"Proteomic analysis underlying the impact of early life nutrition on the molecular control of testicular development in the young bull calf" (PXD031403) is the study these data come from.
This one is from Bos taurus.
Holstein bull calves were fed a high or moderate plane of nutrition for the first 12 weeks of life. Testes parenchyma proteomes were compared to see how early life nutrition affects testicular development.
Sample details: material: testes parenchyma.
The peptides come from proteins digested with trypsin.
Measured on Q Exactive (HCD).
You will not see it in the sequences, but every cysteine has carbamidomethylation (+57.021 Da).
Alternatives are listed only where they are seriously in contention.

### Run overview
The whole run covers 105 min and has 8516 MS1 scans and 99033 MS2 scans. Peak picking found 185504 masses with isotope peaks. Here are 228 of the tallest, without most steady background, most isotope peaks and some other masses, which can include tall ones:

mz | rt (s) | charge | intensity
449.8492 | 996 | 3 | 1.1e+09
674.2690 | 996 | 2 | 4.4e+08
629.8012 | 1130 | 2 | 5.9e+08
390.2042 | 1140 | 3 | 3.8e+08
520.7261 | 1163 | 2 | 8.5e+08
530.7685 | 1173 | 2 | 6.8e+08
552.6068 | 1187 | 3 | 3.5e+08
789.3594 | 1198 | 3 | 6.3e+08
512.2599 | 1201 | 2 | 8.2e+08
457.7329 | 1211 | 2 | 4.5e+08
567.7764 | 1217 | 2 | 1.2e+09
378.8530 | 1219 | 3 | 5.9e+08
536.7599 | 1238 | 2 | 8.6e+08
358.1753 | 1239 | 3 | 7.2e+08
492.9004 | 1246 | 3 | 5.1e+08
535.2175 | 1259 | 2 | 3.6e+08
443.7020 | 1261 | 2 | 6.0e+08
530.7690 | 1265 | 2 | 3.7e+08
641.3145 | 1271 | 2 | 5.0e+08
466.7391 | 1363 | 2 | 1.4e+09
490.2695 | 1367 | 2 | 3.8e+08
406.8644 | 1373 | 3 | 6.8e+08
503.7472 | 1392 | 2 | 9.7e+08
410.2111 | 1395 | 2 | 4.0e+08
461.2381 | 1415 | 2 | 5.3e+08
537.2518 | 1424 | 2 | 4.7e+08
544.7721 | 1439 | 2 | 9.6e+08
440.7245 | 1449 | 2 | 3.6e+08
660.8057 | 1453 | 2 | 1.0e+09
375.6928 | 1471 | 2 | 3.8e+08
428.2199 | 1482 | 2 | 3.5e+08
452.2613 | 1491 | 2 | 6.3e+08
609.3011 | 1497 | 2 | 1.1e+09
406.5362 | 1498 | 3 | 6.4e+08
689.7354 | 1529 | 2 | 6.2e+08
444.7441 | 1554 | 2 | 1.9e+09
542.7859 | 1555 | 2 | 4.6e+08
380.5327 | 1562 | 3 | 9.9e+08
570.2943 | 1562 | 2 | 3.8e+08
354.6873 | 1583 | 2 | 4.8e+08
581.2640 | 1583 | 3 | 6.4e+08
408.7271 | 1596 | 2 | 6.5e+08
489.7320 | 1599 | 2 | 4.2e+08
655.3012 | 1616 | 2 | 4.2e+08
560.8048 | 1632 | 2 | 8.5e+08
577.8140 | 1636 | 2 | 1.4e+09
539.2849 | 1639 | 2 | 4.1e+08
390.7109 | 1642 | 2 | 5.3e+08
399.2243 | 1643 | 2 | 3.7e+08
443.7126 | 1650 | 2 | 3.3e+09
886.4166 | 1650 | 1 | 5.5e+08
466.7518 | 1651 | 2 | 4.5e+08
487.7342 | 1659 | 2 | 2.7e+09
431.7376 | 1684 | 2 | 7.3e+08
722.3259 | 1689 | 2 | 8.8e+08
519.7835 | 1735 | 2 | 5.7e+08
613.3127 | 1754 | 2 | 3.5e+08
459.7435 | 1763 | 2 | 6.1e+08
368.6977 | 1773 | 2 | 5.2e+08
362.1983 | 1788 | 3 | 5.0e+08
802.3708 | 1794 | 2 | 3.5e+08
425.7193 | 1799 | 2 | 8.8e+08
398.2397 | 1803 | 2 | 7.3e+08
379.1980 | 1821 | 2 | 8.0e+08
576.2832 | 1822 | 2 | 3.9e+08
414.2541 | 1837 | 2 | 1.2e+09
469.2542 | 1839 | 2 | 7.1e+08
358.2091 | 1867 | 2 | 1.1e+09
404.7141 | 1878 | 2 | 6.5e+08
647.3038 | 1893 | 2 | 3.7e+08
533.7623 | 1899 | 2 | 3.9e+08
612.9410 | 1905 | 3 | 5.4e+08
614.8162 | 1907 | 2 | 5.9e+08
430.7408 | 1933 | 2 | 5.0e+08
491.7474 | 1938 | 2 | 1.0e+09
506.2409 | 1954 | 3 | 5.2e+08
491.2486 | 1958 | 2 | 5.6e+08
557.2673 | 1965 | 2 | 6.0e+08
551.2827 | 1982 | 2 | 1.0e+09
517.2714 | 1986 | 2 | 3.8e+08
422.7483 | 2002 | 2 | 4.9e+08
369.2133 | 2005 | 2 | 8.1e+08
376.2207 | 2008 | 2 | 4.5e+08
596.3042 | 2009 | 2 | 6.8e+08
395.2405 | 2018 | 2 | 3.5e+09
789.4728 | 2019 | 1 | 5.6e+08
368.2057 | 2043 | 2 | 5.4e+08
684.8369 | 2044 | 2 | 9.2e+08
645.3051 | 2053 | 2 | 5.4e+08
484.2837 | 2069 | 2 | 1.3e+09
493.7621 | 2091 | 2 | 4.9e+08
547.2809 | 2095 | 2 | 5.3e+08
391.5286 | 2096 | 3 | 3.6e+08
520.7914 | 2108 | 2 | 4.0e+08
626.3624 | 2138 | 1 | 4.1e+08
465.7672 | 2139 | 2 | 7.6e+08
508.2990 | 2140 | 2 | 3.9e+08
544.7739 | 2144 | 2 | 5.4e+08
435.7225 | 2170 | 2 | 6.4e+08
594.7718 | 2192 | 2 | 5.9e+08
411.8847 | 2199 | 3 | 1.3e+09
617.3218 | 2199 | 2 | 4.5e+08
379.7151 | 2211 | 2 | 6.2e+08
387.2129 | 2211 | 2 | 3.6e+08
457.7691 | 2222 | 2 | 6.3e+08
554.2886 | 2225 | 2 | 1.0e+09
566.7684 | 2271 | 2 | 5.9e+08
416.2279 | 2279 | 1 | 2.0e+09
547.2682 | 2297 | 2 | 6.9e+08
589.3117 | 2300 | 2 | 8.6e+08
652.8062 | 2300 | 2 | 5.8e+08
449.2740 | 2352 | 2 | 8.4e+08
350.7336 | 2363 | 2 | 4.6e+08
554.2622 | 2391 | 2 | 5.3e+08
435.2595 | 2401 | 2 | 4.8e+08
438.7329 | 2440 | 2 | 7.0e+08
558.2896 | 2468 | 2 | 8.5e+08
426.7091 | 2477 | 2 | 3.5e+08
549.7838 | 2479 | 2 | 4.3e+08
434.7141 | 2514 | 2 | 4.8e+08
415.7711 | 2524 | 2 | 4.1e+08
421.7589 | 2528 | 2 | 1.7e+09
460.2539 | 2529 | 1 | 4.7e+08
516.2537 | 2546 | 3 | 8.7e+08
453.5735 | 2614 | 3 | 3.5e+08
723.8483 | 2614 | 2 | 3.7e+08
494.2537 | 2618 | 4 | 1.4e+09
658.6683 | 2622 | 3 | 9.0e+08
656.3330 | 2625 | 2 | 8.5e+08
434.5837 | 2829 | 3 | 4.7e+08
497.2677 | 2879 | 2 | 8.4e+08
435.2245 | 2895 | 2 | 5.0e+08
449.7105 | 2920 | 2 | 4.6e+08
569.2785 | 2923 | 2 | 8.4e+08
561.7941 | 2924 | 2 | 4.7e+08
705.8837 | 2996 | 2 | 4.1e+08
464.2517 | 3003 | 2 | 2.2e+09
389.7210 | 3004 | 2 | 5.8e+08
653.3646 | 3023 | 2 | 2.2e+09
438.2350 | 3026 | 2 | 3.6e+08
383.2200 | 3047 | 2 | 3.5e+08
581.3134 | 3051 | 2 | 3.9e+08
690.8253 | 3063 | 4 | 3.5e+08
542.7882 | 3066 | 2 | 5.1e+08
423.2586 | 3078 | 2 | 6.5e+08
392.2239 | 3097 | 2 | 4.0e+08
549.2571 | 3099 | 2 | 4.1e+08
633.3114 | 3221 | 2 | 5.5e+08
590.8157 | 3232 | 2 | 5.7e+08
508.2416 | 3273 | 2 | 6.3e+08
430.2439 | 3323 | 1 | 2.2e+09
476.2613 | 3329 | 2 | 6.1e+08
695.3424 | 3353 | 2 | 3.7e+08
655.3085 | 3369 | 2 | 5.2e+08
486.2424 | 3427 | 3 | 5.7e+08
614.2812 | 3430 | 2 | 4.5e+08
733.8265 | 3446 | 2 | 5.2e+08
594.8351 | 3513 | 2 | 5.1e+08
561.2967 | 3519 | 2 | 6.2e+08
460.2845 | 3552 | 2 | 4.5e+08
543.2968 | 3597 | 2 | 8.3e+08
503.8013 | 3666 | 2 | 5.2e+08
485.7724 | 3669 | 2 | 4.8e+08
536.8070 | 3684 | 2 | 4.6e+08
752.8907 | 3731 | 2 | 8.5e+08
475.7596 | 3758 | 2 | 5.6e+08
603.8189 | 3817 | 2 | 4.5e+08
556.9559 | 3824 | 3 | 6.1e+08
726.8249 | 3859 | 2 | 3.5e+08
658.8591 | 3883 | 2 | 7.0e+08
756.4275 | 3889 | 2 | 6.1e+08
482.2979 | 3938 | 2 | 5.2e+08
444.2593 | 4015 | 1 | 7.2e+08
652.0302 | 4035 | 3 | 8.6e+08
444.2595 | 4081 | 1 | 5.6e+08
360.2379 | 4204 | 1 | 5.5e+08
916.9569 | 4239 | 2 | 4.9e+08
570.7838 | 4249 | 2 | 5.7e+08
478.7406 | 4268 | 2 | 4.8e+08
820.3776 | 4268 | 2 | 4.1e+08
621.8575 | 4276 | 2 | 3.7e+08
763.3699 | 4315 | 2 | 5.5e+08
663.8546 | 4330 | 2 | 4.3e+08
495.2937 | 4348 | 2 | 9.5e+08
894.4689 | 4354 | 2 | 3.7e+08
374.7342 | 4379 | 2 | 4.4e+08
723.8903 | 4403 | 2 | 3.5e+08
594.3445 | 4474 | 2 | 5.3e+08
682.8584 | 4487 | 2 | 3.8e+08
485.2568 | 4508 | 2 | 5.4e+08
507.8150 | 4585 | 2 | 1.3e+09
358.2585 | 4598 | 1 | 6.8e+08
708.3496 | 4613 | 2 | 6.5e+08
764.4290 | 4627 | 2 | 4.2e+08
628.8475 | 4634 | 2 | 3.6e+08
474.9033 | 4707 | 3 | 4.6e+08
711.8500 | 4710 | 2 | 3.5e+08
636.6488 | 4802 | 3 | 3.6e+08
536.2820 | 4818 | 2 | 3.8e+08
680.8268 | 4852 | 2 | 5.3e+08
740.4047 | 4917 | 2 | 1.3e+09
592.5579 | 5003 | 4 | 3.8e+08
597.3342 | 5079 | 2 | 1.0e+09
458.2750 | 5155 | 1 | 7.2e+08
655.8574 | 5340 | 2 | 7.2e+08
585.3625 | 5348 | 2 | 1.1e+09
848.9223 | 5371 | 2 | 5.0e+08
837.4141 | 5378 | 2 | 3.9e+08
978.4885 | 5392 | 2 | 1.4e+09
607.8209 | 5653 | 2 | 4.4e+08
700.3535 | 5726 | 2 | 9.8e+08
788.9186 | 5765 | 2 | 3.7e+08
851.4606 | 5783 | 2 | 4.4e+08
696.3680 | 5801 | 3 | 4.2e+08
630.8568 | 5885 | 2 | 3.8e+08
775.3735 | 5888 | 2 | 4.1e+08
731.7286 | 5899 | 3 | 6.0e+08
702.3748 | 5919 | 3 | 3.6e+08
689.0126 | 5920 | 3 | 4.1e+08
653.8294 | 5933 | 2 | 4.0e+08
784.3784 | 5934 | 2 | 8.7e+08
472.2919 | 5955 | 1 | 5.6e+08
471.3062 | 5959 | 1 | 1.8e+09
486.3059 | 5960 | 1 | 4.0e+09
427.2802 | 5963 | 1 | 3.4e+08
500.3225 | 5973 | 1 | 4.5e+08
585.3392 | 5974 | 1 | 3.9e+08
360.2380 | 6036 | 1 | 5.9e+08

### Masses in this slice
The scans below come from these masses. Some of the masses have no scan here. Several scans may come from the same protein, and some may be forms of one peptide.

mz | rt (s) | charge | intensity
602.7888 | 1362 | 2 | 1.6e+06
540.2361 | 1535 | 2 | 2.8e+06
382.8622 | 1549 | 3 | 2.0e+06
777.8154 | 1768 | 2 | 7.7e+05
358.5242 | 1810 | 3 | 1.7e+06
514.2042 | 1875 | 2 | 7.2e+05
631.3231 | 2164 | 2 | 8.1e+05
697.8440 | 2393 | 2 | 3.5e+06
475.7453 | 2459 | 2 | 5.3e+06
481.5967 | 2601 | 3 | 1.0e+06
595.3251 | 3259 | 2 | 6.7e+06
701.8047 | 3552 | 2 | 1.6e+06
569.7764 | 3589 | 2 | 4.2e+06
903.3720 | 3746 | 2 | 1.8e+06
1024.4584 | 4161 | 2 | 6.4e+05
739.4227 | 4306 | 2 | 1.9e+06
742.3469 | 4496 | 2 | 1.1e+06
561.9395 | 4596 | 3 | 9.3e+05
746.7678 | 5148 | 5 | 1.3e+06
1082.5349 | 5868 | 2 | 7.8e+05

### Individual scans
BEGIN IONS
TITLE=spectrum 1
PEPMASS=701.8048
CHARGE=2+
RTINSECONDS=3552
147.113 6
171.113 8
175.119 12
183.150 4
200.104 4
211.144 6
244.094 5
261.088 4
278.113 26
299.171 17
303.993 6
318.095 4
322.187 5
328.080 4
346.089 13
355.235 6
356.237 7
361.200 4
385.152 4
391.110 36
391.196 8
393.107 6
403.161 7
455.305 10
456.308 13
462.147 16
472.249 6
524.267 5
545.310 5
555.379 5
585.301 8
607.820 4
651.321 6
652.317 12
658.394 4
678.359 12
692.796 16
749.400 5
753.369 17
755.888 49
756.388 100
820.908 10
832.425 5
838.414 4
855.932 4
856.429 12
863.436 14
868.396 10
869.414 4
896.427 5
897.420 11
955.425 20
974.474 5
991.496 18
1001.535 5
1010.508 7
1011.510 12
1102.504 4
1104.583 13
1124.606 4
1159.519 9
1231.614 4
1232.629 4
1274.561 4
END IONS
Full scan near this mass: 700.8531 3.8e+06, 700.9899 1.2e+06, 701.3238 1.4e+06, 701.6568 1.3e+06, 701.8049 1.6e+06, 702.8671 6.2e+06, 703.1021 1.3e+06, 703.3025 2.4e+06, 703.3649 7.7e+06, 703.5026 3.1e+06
Call: QDGFSDTGAYWR (0.99)
Protein: Angiotensin-converting enzyme (ACE, P12820)
Assigned peaks: 175.119 is y1, 244.094 is b2, 361.200 is y2, 524.267 is y3, 652.317 is y5, 692.796 is prec-H2O++, 753.369 is y6, 868.396 is y7, 955.425 is y8, 1102.504 is y9, 1159.519 is y10, 1274.561 is y11

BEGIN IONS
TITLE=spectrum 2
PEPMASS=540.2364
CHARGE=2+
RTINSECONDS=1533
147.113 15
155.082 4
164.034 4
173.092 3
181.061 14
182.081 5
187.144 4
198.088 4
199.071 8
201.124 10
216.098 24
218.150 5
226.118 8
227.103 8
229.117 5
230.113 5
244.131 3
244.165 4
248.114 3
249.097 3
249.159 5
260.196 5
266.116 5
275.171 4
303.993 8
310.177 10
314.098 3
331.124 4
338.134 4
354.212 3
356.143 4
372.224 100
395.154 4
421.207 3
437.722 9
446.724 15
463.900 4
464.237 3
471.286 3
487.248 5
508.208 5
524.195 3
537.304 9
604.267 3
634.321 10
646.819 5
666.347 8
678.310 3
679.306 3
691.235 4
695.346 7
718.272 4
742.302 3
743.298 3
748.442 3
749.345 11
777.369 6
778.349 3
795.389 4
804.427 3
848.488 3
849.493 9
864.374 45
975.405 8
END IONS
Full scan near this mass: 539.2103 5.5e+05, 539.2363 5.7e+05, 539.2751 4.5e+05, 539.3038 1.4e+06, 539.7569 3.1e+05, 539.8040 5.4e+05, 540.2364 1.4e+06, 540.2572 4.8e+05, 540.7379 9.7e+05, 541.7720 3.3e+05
Call: SQDDFDPGAK (0.99)
Protein: Angiotensin-converting enzyme (ACE, P12820)
Assigned peaks: 147.113 is y1, 155.082 is int(PG), 198.088 is b2-H2O, 199.071 is b2-NH3, 201.124 is y2-NH3, 216.098 is b2, 218.150 is y2, 226.118 is int(PGA), 244.131 is y5++, 275.171 is y3, 314.098 is b3-NH3, 331.124 is b3, 354.212 is y4-H2O, 372.224 is y4, 487.248 is y5, 634.321 is y6, 749.345 is y7, 864.374 is y8, 975.405 is y9-NH3

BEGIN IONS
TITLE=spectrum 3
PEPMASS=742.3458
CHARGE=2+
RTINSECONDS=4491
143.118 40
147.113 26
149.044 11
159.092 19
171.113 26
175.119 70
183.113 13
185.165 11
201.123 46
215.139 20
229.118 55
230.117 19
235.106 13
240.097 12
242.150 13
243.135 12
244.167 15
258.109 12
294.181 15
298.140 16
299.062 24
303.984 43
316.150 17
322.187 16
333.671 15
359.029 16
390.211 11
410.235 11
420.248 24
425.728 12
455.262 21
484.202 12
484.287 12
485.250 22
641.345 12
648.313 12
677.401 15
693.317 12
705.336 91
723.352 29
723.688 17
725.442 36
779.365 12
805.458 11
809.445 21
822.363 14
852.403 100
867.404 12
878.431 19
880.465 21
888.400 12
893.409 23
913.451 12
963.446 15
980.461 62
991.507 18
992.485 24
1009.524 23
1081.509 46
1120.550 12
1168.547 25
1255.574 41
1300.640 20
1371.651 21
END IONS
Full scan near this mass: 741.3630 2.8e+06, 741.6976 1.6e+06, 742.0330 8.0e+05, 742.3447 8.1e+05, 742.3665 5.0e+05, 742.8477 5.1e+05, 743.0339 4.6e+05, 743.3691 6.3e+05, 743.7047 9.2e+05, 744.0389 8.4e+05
Call: LDSSTQFGYYFR (0.99)
Protein: DNA mismatch repair protein Msh2 (MSH2, Q3MHE4)
Assigned peaks: 175.119 is y1, 201.123 is a2, 229.118 is b2, 298.140 is b3-H2O, 316.150 is b3, 322.187 is y2, 485.250 is y3, 648.313 is y4, 705.336 is y5, 852.403 is y6, 980.461 is y7, 1081.509 is y8, 1168.547 is y9, 1255.574 is y10

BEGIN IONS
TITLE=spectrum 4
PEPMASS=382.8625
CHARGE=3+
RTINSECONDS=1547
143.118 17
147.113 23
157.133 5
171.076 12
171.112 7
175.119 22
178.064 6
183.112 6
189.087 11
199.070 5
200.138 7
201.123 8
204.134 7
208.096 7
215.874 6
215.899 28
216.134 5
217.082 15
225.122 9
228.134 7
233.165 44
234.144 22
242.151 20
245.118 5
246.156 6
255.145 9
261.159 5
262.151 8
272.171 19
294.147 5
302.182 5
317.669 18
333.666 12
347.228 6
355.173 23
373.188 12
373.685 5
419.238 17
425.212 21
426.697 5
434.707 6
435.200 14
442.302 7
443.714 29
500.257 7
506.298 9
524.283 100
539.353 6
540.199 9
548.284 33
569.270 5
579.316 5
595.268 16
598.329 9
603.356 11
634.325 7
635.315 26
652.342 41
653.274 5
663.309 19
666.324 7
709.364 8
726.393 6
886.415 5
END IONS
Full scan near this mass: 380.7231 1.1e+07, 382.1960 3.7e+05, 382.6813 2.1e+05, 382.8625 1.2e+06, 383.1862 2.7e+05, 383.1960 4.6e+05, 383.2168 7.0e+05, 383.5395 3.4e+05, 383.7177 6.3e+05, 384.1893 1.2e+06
Call: FLCQNHISK (0.99)
Protein: FAS-associated death domain protein (FADD, Q645M6)
Assigned peaks: 147.113 is y1, 216.134 is y2-H2O, 233.165 is a2, 234.144 is y2, 261.159 is b2, 347.228 is y3, 434.707 is y7-H2O++, 435.200 is y7-NH3++, 443.714 is y7++, 500.257 is y8++, 540.199 is int(CQNH), 598.329 is y5, 709.364 is y6-NH3, 726.393 is y6, 886.415 is y7

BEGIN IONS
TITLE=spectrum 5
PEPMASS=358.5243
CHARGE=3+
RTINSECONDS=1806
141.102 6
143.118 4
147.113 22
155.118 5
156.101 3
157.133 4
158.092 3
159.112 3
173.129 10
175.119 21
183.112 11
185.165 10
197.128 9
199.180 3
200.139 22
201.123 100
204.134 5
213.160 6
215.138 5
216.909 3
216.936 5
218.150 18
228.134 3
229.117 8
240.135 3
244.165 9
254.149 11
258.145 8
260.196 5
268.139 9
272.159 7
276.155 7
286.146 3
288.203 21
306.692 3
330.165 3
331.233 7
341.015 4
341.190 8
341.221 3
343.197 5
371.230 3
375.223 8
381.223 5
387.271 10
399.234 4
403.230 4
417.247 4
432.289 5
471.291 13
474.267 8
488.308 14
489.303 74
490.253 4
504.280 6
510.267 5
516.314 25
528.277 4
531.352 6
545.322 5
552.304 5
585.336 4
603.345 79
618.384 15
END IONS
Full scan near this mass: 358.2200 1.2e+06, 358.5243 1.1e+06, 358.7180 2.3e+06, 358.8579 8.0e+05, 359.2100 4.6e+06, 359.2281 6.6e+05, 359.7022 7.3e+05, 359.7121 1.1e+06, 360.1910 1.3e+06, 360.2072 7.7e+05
Call: ERLEEELR (0.65) or ERELEEIR (0.20)
Different peptides fit this precursor.
Protein: Mitochondria-associated granulocyte macrophage CSF-signaling molecule (PAM16, F2Z4I9), if the peptide is right
Assigned peaks, taking the likeliest candidate: 158.092 is y1-NH3, 175.119 is y1, 268.139 is b2-H2O, 288.203 is y2, 381.223 is b3-H2O, 399.234 is b3, 417.247 is y3, 510.267 is b4-H2O, 528.277 is b4

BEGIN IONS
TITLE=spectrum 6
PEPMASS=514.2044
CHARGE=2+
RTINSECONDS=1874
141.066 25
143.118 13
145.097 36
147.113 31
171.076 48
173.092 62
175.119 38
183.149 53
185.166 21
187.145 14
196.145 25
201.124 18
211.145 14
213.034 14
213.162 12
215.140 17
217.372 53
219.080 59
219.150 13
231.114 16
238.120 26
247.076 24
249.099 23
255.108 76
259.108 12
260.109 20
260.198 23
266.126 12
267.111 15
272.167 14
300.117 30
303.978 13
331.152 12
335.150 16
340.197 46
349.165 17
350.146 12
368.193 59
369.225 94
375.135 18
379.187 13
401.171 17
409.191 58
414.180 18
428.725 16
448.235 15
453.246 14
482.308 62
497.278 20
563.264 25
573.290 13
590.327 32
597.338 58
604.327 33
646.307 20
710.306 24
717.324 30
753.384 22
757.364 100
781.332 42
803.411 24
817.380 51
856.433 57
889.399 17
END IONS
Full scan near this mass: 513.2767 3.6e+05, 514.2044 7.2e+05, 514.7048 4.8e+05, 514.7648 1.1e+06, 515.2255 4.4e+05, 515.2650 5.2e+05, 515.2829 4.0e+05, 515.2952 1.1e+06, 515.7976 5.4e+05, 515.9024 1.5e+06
Call: DMAM[+15.9949]DICR (0.90)
Protein: procollagen-lysine 5-dioxygenase (PLOD3, F1MET0)
Assigned peaks: 175.119 is y1, 219.080 is a2, 247.076 is b2, 335.150 is y2, 448.235 is y3, 563.264 is y4, 710.306 is y5, 781.332 is y6
Likely interfering peptide: TAVCDIPPR [z=2] - 173.092 is b2, 369.225 is y3, 482.308 is y4, 597.338 is y5, 757.364 is y6, 856.433 is y7

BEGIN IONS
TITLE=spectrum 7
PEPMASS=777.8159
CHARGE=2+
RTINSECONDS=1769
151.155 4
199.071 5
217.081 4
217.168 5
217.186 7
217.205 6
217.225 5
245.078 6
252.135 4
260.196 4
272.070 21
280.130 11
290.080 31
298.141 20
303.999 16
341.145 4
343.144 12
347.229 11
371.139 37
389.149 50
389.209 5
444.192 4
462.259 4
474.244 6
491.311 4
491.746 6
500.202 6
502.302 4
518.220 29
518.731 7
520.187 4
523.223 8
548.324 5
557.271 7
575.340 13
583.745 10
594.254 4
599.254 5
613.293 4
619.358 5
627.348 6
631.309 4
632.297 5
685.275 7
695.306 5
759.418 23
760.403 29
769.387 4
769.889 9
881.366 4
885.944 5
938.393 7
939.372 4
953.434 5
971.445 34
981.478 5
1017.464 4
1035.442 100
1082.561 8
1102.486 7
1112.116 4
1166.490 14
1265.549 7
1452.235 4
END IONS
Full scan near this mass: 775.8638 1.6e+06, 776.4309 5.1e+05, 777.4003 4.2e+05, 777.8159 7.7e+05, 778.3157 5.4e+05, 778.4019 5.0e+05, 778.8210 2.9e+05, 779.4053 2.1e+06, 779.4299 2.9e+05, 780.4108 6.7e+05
Call: ECVMPGGETAGDM[+15.9949]GK (0.99)
Protein: DNA mismatch repair protein Msh2 (MSH2, Q3MHE4)
Assigned peaks: 272.070 is b2-H2O, 290.080 is b2, 341.145 is int(PGGE), 343.144 is int(MPGG), 371.139 is b3-H2O, 389.149 is b3, 518.220 is y11++, 520.187 is b4, 523.223 is y5, 583.745 is y12++, 594.254 is y6, 631.309 is y7-CH4SO, 695.306 is y7, 881.366 is y9, 938.393 is y10, 971.445 is y11-CH4SO, 1035.442 is y11, 1102.486 is y12-CH4SO, 1166.490 is y12, 1265.549 is y13

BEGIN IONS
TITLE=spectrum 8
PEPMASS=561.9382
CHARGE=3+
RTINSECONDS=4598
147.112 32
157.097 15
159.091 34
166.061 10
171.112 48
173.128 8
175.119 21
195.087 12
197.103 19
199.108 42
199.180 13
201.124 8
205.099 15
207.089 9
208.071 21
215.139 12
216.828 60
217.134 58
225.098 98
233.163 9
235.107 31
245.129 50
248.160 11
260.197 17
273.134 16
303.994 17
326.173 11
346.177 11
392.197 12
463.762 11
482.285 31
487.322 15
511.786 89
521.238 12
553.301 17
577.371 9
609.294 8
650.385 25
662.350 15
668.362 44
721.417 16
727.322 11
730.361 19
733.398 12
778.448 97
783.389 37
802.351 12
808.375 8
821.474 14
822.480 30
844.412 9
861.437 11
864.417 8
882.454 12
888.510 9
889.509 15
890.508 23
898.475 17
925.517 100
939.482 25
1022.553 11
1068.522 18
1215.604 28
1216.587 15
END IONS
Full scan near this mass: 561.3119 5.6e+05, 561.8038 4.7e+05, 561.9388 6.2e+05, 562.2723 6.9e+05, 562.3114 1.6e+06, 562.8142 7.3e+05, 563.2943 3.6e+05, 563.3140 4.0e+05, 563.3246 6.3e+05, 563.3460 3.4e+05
Call: SHPFFEGVDWGHIR (0.99)
Protein: non-specific serine/threonine protein kinase (STK38L, A7MB32)
Assigned peaks: 159.091 is W immonium, 175.119 is y1, 197.103 is a2, 207.089 is b2-H2O, 225.098 is b2, 326.173 is y5-NH3++, 392.197 is y6++, 482.285 is y4, 521.238 is int(PFFE), 668.362 is y5, 727.322 is b6-H2O, 730.361 is y12++, 783.389 is y6, 802.351 is b7, 882.454 is y7, 939.482 is y8, 1068.522 is y9
Likely interfering peptide: TPFGAYGGLLK [z=2] - 147.112 is y1, 199.108 is b2, 260.197 is y2, 346.177 is b3, 487.322 is y5, 650.385 is y6, 778.448 is y8, 925.517 is y9

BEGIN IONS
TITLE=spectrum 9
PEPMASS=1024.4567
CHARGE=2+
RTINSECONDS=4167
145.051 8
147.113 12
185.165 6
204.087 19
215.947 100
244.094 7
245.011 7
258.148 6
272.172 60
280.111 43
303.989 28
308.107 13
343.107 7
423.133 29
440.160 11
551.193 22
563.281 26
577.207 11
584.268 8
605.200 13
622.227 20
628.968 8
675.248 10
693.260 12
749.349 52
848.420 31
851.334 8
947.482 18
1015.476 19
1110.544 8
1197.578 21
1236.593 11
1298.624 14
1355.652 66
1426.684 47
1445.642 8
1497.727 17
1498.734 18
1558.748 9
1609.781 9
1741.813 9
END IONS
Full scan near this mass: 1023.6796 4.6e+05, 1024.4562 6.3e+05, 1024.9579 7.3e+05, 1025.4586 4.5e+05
Call: CFDQAAGTSYVVGETWEK (0.99)
Protein: Fibronectin (FN1, P07589)
Assigned peaks: 147.113 is y1, 244.094 is int(DQ), 258.148 is y2-H2O, 280.111 is a2, 308.107 is b2, 423.133 is b3, 551.193 is b4, 563.281 is y4, 605.200 is b5-NH3, 622.227 is b5, 675.248 is b6-H2O, 693.260 is b6, 749.349 is y6, 848.420 is y7, 851.334 is b8, 947.482 is y8, 1110.544 is y9, 1197.578 is y10, 1298.624 is y11, 1355.652 is y12, 1426.684 is y13, 1497.727 is y14, 1498.734 is y14 isotope

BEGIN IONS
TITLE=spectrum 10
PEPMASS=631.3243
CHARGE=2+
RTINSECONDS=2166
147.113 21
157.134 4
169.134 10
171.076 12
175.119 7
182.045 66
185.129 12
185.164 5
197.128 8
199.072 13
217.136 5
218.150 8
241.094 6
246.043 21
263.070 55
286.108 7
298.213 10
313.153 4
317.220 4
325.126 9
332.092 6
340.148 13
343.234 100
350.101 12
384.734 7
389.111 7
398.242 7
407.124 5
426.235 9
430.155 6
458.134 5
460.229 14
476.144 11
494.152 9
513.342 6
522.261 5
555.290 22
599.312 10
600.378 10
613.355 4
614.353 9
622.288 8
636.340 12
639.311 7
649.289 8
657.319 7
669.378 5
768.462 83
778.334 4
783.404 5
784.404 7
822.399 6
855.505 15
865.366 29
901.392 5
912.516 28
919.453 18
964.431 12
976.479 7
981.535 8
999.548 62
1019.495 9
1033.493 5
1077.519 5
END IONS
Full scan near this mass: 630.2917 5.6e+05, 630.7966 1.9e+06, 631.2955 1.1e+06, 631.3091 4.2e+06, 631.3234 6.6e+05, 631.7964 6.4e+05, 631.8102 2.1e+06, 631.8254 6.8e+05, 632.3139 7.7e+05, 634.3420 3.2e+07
Call: IALVSEGNSESR (0.90)
Protein: Transmembrane protein 63A (TMEM63A, A0AAA9SJN1)
Assigned peaks: 157.134 is a2, 175.119 is y1, 185.129 is b2, 298.213 is b3, 613.355 is b6, 649.289 is y6, 778.334 is y7, 865.366 is y8, 964.431 is y9, 1077.519 is y10
Likely interfering peptide: DM[+15.9949]SGSPASGIPVK [z=2] - 147.113 is y1, 263.070 is b2, 343.234 is y3, 350.101 is b3, 407.124 is b4, 494.152 is b5, 513.342 is y5, 768.462 is y8, 912.516 is y10, 999.548 is y11

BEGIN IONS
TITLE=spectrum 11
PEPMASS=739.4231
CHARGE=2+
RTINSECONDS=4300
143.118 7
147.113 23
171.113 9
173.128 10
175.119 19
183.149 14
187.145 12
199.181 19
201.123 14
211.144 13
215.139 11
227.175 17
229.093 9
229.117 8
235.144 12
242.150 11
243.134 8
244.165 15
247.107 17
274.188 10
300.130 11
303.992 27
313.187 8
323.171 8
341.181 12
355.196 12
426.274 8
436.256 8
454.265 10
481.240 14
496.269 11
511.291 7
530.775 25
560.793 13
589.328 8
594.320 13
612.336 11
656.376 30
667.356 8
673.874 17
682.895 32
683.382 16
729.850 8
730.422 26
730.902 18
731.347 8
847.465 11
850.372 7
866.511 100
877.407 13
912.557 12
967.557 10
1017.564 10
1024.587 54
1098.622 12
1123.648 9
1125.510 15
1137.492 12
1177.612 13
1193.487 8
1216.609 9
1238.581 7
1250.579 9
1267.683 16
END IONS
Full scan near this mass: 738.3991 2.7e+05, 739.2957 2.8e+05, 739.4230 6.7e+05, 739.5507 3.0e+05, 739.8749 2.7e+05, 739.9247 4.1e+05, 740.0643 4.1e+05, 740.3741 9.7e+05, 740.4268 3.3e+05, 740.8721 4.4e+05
Call: LPGSVGTPLPGVEVR (0.99)
Protein: Malonate--CoA ligase ACSF3, mitochondrial (ACSF3, Q58DN7)
Assigned peaks: 175.119 is y1, 183.149 is a2, 201.123 is int(VE-CO), 211.144 is b2, 229.117 is int(VE), 274.188 is y2, 341.181 is int(PGSV), 355.196 is b4, 426.274 is a5, 436.256 is b5-H2O, 454.265 is b5, 511.291 is b6, 594.320 is b7-H2O, 612.336 is b7, 656.376 is y6, 673.874 is y14-H2O++, 730.422 is prec-H2O++, 730.902 is prec-NH3++, 866.511 is y8, 967.557 is y9, 1024.587 is y10, 1123.648 is y11

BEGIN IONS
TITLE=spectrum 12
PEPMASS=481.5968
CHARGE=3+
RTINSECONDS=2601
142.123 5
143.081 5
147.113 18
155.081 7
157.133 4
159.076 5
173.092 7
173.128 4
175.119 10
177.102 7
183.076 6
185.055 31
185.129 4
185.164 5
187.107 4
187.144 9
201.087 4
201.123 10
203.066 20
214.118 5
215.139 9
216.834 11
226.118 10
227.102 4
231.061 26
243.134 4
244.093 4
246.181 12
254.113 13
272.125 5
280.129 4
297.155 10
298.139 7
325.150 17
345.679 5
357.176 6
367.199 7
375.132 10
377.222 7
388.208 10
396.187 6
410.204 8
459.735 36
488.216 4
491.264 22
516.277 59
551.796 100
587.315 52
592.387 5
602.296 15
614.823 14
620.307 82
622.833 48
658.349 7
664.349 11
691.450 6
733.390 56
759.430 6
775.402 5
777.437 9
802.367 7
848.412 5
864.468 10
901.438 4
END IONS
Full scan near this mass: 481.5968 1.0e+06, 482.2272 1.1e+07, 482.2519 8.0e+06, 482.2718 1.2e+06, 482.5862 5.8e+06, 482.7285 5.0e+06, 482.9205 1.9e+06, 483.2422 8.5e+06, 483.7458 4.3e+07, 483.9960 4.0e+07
Call: LTPEEEEILNKK (0.60)
Protein: Small ribosomal subunit protein eS8 (RPS8, Q5E958), if the peptide is right
Assigned peaks: 147.113 is y1, 187.144 is a2, 215.139 is b2, 614.823 is y10++
Likely interfering peptide: DDIENMVK [z=2] - 231.061 is b2, 246.181 is y2, 377.222 is y3, 491.264 is y4, 620.307 is y5, 733.390 is y6, 848.412 is y7

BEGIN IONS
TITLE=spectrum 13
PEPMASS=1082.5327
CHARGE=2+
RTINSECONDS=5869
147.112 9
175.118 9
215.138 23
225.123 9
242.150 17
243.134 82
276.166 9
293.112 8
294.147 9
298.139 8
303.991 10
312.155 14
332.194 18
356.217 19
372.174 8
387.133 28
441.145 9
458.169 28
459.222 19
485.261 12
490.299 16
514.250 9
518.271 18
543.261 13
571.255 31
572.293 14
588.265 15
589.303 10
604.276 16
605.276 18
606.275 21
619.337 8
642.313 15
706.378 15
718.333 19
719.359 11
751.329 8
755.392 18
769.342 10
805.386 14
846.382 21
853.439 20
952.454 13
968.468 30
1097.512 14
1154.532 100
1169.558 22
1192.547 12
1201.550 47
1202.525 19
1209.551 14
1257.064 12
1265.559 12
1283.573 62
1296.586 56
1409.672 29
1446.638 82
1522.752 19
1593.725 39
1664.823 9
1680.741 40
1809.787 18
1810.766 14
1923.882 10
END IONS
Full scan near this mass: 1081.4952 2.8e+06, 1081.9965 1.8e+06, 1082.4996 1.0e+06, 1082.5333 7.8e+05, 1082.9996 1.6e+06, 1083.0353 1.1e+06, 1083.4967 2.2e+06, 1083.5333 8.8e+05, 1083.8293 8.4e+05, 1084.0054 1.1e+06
Call: LQEEAALLSQEFSEAWGQK (0.99)
Protein: Angiotensin-converting enzyme (ACE, P12820)
Assigned peaks: 147.112 is y1, 225.123 is b2-NH3, 242.150 is b2, 332.194 is y3, 518.271 is y4, 589.303 is y5, 605.276 is y10++, 642.313 is b6, 755.392 is b7, 805.386 is y7, 952.454 is y8, 1209.551 is y10, 1296.586 is y11, 1409.672 is y12, 1522.752 is y13, 1664.823 is y15
Likely interfering peptide: IEIESFYEGEDFSETLTR [z=2] - 175.118 is y1, 243.134 is b2, 276.166 is y2, 356.217 is b3, 485.261 is b4, 490.299 is y4, 572.293 is b5, 619.337 is y5, 719.359 is b6, 853.439 is y7, 968.468 is y8, 1097.512 is y9, 1154.532 is y10, 1283.573 is y11, 1446.638 is y12, 1680.741 is y14, 1809.787 is y15

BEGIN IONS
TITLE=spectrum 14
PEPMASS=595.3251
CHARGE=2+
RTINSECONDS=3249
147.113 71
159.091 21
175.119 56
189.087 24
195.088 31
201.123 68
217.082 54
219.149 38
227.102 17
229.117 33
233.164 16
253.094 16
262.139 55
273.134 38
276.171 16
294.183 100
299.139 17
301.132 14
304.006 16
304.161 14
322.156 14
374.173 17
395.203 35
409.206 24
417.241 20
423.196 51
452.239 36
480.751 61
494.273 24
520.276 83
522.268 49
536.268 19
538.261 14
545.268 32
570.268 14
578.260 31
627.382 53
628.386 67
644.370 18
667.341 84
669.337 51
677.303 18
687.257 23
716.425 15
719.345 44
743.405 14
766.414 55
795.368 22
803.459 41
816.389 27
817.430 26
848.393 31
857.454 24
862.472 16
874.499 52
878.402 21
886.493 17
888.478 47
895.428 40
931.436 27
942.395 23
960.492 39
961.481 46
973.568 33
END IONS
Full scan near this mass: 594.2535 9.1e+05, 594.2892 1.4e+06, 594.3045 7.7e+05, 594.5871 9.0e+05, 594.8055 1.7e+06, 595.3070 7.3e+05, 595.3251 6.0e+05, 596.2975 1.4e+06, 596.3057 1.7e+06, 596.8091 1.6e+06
Call: STLKDEVIER (0.90)
Protein: Interleukin-18 receptor accessory protein (IL18RAP, F1MAT8)
Assigned peaks: 175.119 is y1, 189.087 is b2, 304.161 is y2, 417.241 is y3, 886.493 is b8, 888.478 is y7

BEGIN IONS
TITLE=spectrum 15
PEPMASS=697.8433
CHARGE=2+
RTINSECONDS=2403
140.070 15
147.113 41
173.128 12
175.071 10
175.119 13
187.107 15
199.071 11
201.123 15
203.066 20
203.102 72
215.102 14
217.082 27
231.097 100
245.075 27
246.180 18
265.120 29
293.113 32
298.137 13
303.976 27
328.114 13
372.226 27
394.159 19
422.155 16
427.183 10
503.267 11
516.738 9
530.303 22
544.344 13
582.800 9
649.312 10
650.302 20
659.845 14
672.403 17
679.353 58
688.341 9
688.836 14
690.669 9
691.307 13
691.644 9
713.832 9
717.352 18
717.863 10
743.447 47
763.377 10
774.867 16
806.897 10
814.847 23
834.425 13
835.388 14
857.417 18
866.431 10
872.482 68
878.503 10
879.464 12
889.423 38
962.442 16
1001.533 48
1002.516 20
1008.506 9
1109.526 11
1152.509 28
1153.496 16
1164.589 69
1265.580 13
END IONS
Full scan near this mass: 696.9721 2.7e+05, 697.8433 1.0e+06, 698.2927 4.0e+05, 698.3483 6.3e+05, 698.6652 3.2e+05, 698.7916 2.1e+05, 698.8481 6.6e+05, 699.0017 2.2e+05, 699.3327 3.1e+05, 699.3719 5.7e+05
Call: TEYEEAQNAIVK (0.99)
Protein: DNA mismatch repair protein Msh2 (MSH2, Q3MHE4)
Assigned peaks: 147.113 is y1, 203.102 is a2, 231.097 is b2, 246.180 is y2, 265.120 is int(EY-CO), 293.113 is int(EY), 372.226 is y7++, 394.159 is b3, 422.155 is int(EYE), 544.344 is y5, 582.800 is y10++, 672.403 is y6, 688.836 is prec-H2O++, 743.447 is y7, 872.482 is y8, 1001.533 is y9, 1164.589 is y10

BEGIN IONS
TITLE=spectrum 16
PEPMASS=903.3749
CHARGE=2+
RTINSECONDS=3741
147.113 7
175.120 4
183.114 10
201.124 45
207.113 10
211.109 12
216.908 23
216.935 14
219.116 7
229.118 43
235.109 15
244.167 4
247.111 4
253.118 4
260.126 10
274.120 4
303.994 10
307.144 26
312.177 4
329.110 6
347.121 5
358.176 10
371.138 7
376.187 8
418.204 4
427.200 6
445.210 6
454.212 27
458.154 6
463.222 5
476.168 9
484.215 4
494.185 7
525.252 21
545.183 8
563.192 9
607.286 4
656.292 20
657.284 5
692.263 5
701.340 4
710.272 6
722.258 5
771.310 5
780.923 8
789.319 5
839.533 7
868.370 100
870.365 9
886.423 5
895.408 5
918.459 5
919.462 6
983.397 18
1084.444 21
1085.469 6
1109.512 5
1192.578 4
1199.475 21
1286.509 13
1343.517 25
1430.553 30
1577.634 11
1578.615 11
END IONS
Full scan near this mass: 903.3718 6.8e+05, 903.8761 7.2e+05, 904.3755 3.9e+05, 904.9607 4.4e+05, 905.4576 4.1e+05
Call: EVFSGSDTDPDMAFCK (0.99)
Protein: procollagen-lysine 5-dioxygenase (PLOD3, F1MET0)
Assigned peaks: 147.113 is y1, 201.124 is a2, 207.113 is int(FS-CO), 211.109 is b2-H2O, 229.118 is b2, 235.109 is int(FS), 307.144 is y2, 347.121 is int(SGSD), 358.176 is b3-H2O, 376.187 is b3, 445.210 is b4-H2O, 454.212 is y3, 463.222 is b4, 525.252 is y4, 656.292 is y5, 771.310 is y6, 789.319 is y14++, 868.370 is y7, 983.397 is y8, 1084.444 is y9, 1199.475 is y10, 1286.509 is y11, 1343.517 is y12, 1430.553 is y13, 1577.634 is y14

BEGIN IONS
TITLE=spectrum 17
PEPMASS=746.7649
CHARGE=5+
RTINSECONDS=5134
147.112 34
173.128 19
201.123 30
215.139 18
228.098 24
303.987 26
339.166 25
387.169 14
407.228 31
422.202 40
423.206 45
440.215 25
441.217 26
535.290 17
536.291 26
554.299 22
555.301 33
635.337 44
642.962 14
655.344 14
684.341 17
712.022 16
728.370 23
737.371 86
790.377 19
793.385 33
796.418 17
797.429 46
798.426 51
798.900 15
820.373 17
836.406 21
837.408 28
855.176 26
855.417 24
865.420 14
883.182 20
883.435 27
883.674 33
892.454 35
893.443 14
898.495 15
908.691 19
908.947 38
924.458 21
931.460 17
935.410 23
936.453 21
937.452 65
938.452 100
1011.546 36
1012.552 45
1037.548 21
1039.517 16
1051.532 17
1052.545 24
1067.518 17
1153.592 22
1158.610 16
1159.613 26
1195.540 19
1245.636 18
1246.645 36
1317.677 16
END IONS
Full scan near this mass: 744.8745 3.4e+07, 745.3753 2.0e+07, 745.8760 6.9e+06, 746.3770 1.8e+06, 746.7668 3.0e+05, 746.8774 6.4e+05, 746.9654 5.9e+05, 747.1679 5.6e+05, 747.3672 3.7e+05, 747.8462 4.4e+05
Call: VTLFLHNNEVYHEPHIDESWPQLQDHFSAVK (0.60)
Protein: procollagen-lysine 5-dioxygenase (PLOD3, F1MET0), if the peptide is right
Assigned peaks: 147.112 is y1, 173.128 is a2, 201.123 is b2, 635.337 is y11++, 712.022 is y18+++, 728.370 is y12++, 790.377 is b13-NH3++, 798.900 is b13++, 836.406 is y14++, 931.460 is y8, 1051.532 is b9-NH3, 1067.518 is y18++

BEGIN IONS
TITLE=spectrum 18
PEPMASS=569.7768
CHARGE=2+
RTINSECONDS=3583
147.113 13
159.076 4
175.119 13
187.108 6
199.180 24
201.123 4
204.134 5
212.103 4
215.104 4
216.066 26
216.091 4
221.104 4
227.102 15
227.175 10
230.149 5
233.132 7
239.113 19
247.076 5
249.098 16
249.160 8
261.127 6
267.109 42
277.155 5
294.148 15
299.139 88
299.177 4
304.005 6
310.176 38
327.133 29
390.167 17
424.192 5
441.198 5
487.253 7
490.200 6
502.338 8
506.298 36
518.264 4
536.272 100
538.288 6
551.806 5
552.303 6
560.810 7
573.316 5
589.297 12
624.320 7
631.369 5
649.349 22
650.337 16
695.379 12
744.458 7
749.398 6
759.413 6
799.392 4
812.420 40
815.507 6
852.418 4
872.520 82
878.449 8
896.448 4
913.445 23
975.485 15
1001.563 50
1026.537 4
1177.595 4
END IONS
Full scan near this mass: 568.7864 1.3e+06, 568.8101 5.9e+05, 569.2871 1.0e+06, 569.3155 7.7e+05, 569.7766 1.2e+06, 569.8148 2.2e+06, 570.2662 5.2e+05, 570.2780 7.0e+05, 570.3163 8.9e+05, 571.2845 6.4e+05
Call: YYYIPEYK (0.99)
Protein: NADH:ubiquinone oxidoreductase complex assembly factor 2 (NDUFAF2, A0AAA9SXT9)
Assigned peaks: 147.113 is y1, 299.139 is a2, 310.176 is y2, 327.133 is b2, 390.167 is int(PEY), 490.200 is b3, 518.264 is y4-H2O, 536.272 is y4, 649.349 is y5, 812.420 is y6, 975.485 is y7

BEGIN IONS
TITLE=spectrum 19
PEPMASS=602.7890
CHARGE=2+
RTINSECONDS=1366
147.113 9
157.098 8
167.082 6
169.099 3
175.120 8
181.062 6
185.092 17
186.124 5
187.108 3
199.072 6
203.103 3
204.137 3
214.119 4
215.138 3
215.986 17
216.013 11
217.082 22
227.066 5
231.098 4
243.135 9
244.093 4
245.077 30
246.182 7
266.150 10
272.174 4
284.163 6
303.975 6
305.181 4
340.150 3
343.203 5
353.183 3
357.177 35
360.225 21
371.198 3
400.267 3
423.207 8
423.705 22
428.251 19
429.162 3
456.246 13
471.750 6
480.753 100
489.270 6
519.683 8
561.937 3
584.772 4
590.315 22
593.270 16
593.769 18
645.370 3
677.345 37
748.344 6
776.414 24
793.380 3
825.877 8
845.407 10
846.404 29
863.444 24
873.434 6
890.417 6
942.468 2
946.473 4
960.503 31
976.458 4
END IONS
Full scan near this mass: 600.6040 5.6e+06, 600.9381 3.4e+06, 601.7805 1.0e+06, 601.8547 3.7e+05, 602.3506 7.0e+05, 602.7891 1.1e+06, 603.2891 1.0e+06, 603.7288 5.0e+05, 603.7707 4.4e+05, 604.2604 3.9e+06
Call: DEPSVSPTSTGK (0.99)
Protein: NADH:ubiquinone oxidoreductase complex assembly factor 2 (NDUFAF2, A0AAA9SXT9)
Assigned peaks: 147.113 is y1, 157.098 is int(PS-CO), 167.082 is int(PS-H2O), 185.092 is int(PS), 186.124 is y2-H2O, 187.108 is y2-NH3, 204.137 is y2, 217.082 is a2, 227.066 is b2-H2O, 245.077 is b2, 266.150 is int(PSV-H2O), 284.163 is int(PSV), 305.181 is y3, 429.162 is b4, 471.750 is y10-H2O++, 480.753 is y10++, 590.315 is y6, 677.345 is y7, 776.414 is y8, 863.444 is y9, 960.503 is y10

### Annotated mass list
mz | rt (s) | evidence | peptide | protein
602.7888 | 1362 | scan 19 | DEPSVSPTSTGK | NDUFAF2
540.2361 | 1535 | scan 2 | SQDDFDPGAK | ACE
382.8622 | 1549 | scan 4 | FLCQNHISK | FADD
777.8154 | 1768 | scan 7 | ECVMPGGETAGDM[+15.9949]GK | MSH2
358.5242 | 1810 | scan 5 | ERLEEELR (uncertain) | PAM16, if the peptide is right
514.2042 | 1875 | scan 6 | DMAM[+15.9949]DICR | PLOD3
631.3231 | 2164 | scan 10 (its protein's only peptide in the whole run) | IALVSEGNSESR | TMEM63A (rests on one peptide)
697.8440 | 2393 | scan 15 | TEYEEAQNAIVK | MSH2
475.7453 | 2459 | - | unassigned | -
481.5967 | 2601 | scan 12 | LTPEEEEILNKK (uncertain) | RPS8, if the peptide is right
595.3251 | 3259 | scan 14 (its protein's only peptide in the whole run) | STLKDEVIER | IL18RAP (rests on one peptide)
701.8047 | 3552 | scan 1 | QDGFSDTGAYWR | ACE
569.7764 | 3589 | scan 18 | YYYIPEYK | NDUFAF2
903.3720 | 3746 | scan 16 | EVFSGSDTDPDMAFCK | PLOD3
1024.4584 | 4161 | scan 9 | CFDQAAGTSYVVGETWEK | FN1
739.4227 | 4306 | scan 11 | LPGSVGTPLPGVEVR | ACSF3
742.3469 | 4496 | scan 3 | LDSSTQFGYYFR | MSH2
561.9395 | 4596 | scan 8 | SHPFFEGVDWGHIR | STK38L
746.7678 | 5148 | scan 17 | VTLFLHNNEVYHEPHIDESWPQLQDHFSAVK (uncertain) | PLOD3, if the peptide is right
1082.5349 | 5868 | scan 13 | LQEEAALLSQEFSEAWGQK | ACE

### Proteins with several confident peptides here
- Scans 1, 2 and 13: 3 peptides of Angiotensin-converting enzyme (ACE, P12820). These scans cover residues 82-100, 217-228 and 1107-1116 of its 1306 residues.
- Scans 3, 7 and 15: 3 peptides of DNA mismatch repair protein Msh2 (MSH2, Q3MHE4). These scans cover residues 198-212, 513-524 and 568-579 of its 934 residues.
- Scans 6 and 16: 2 peptides of procollagen-lysine 5-dioxygenase (PLOD3, F1MET0). These scans cover residues 386-393 and 493-508 of its 751 residues. Scan 17 may belong here too.
- Scans 18 and 19: 2 peptides of NADH:ubiquinone oxidoreductase complex assembly factor 2 (NDUFAF2, A0AAA9SXT9). These scans cover residues 32-39 and 176-187 of its 204 residues.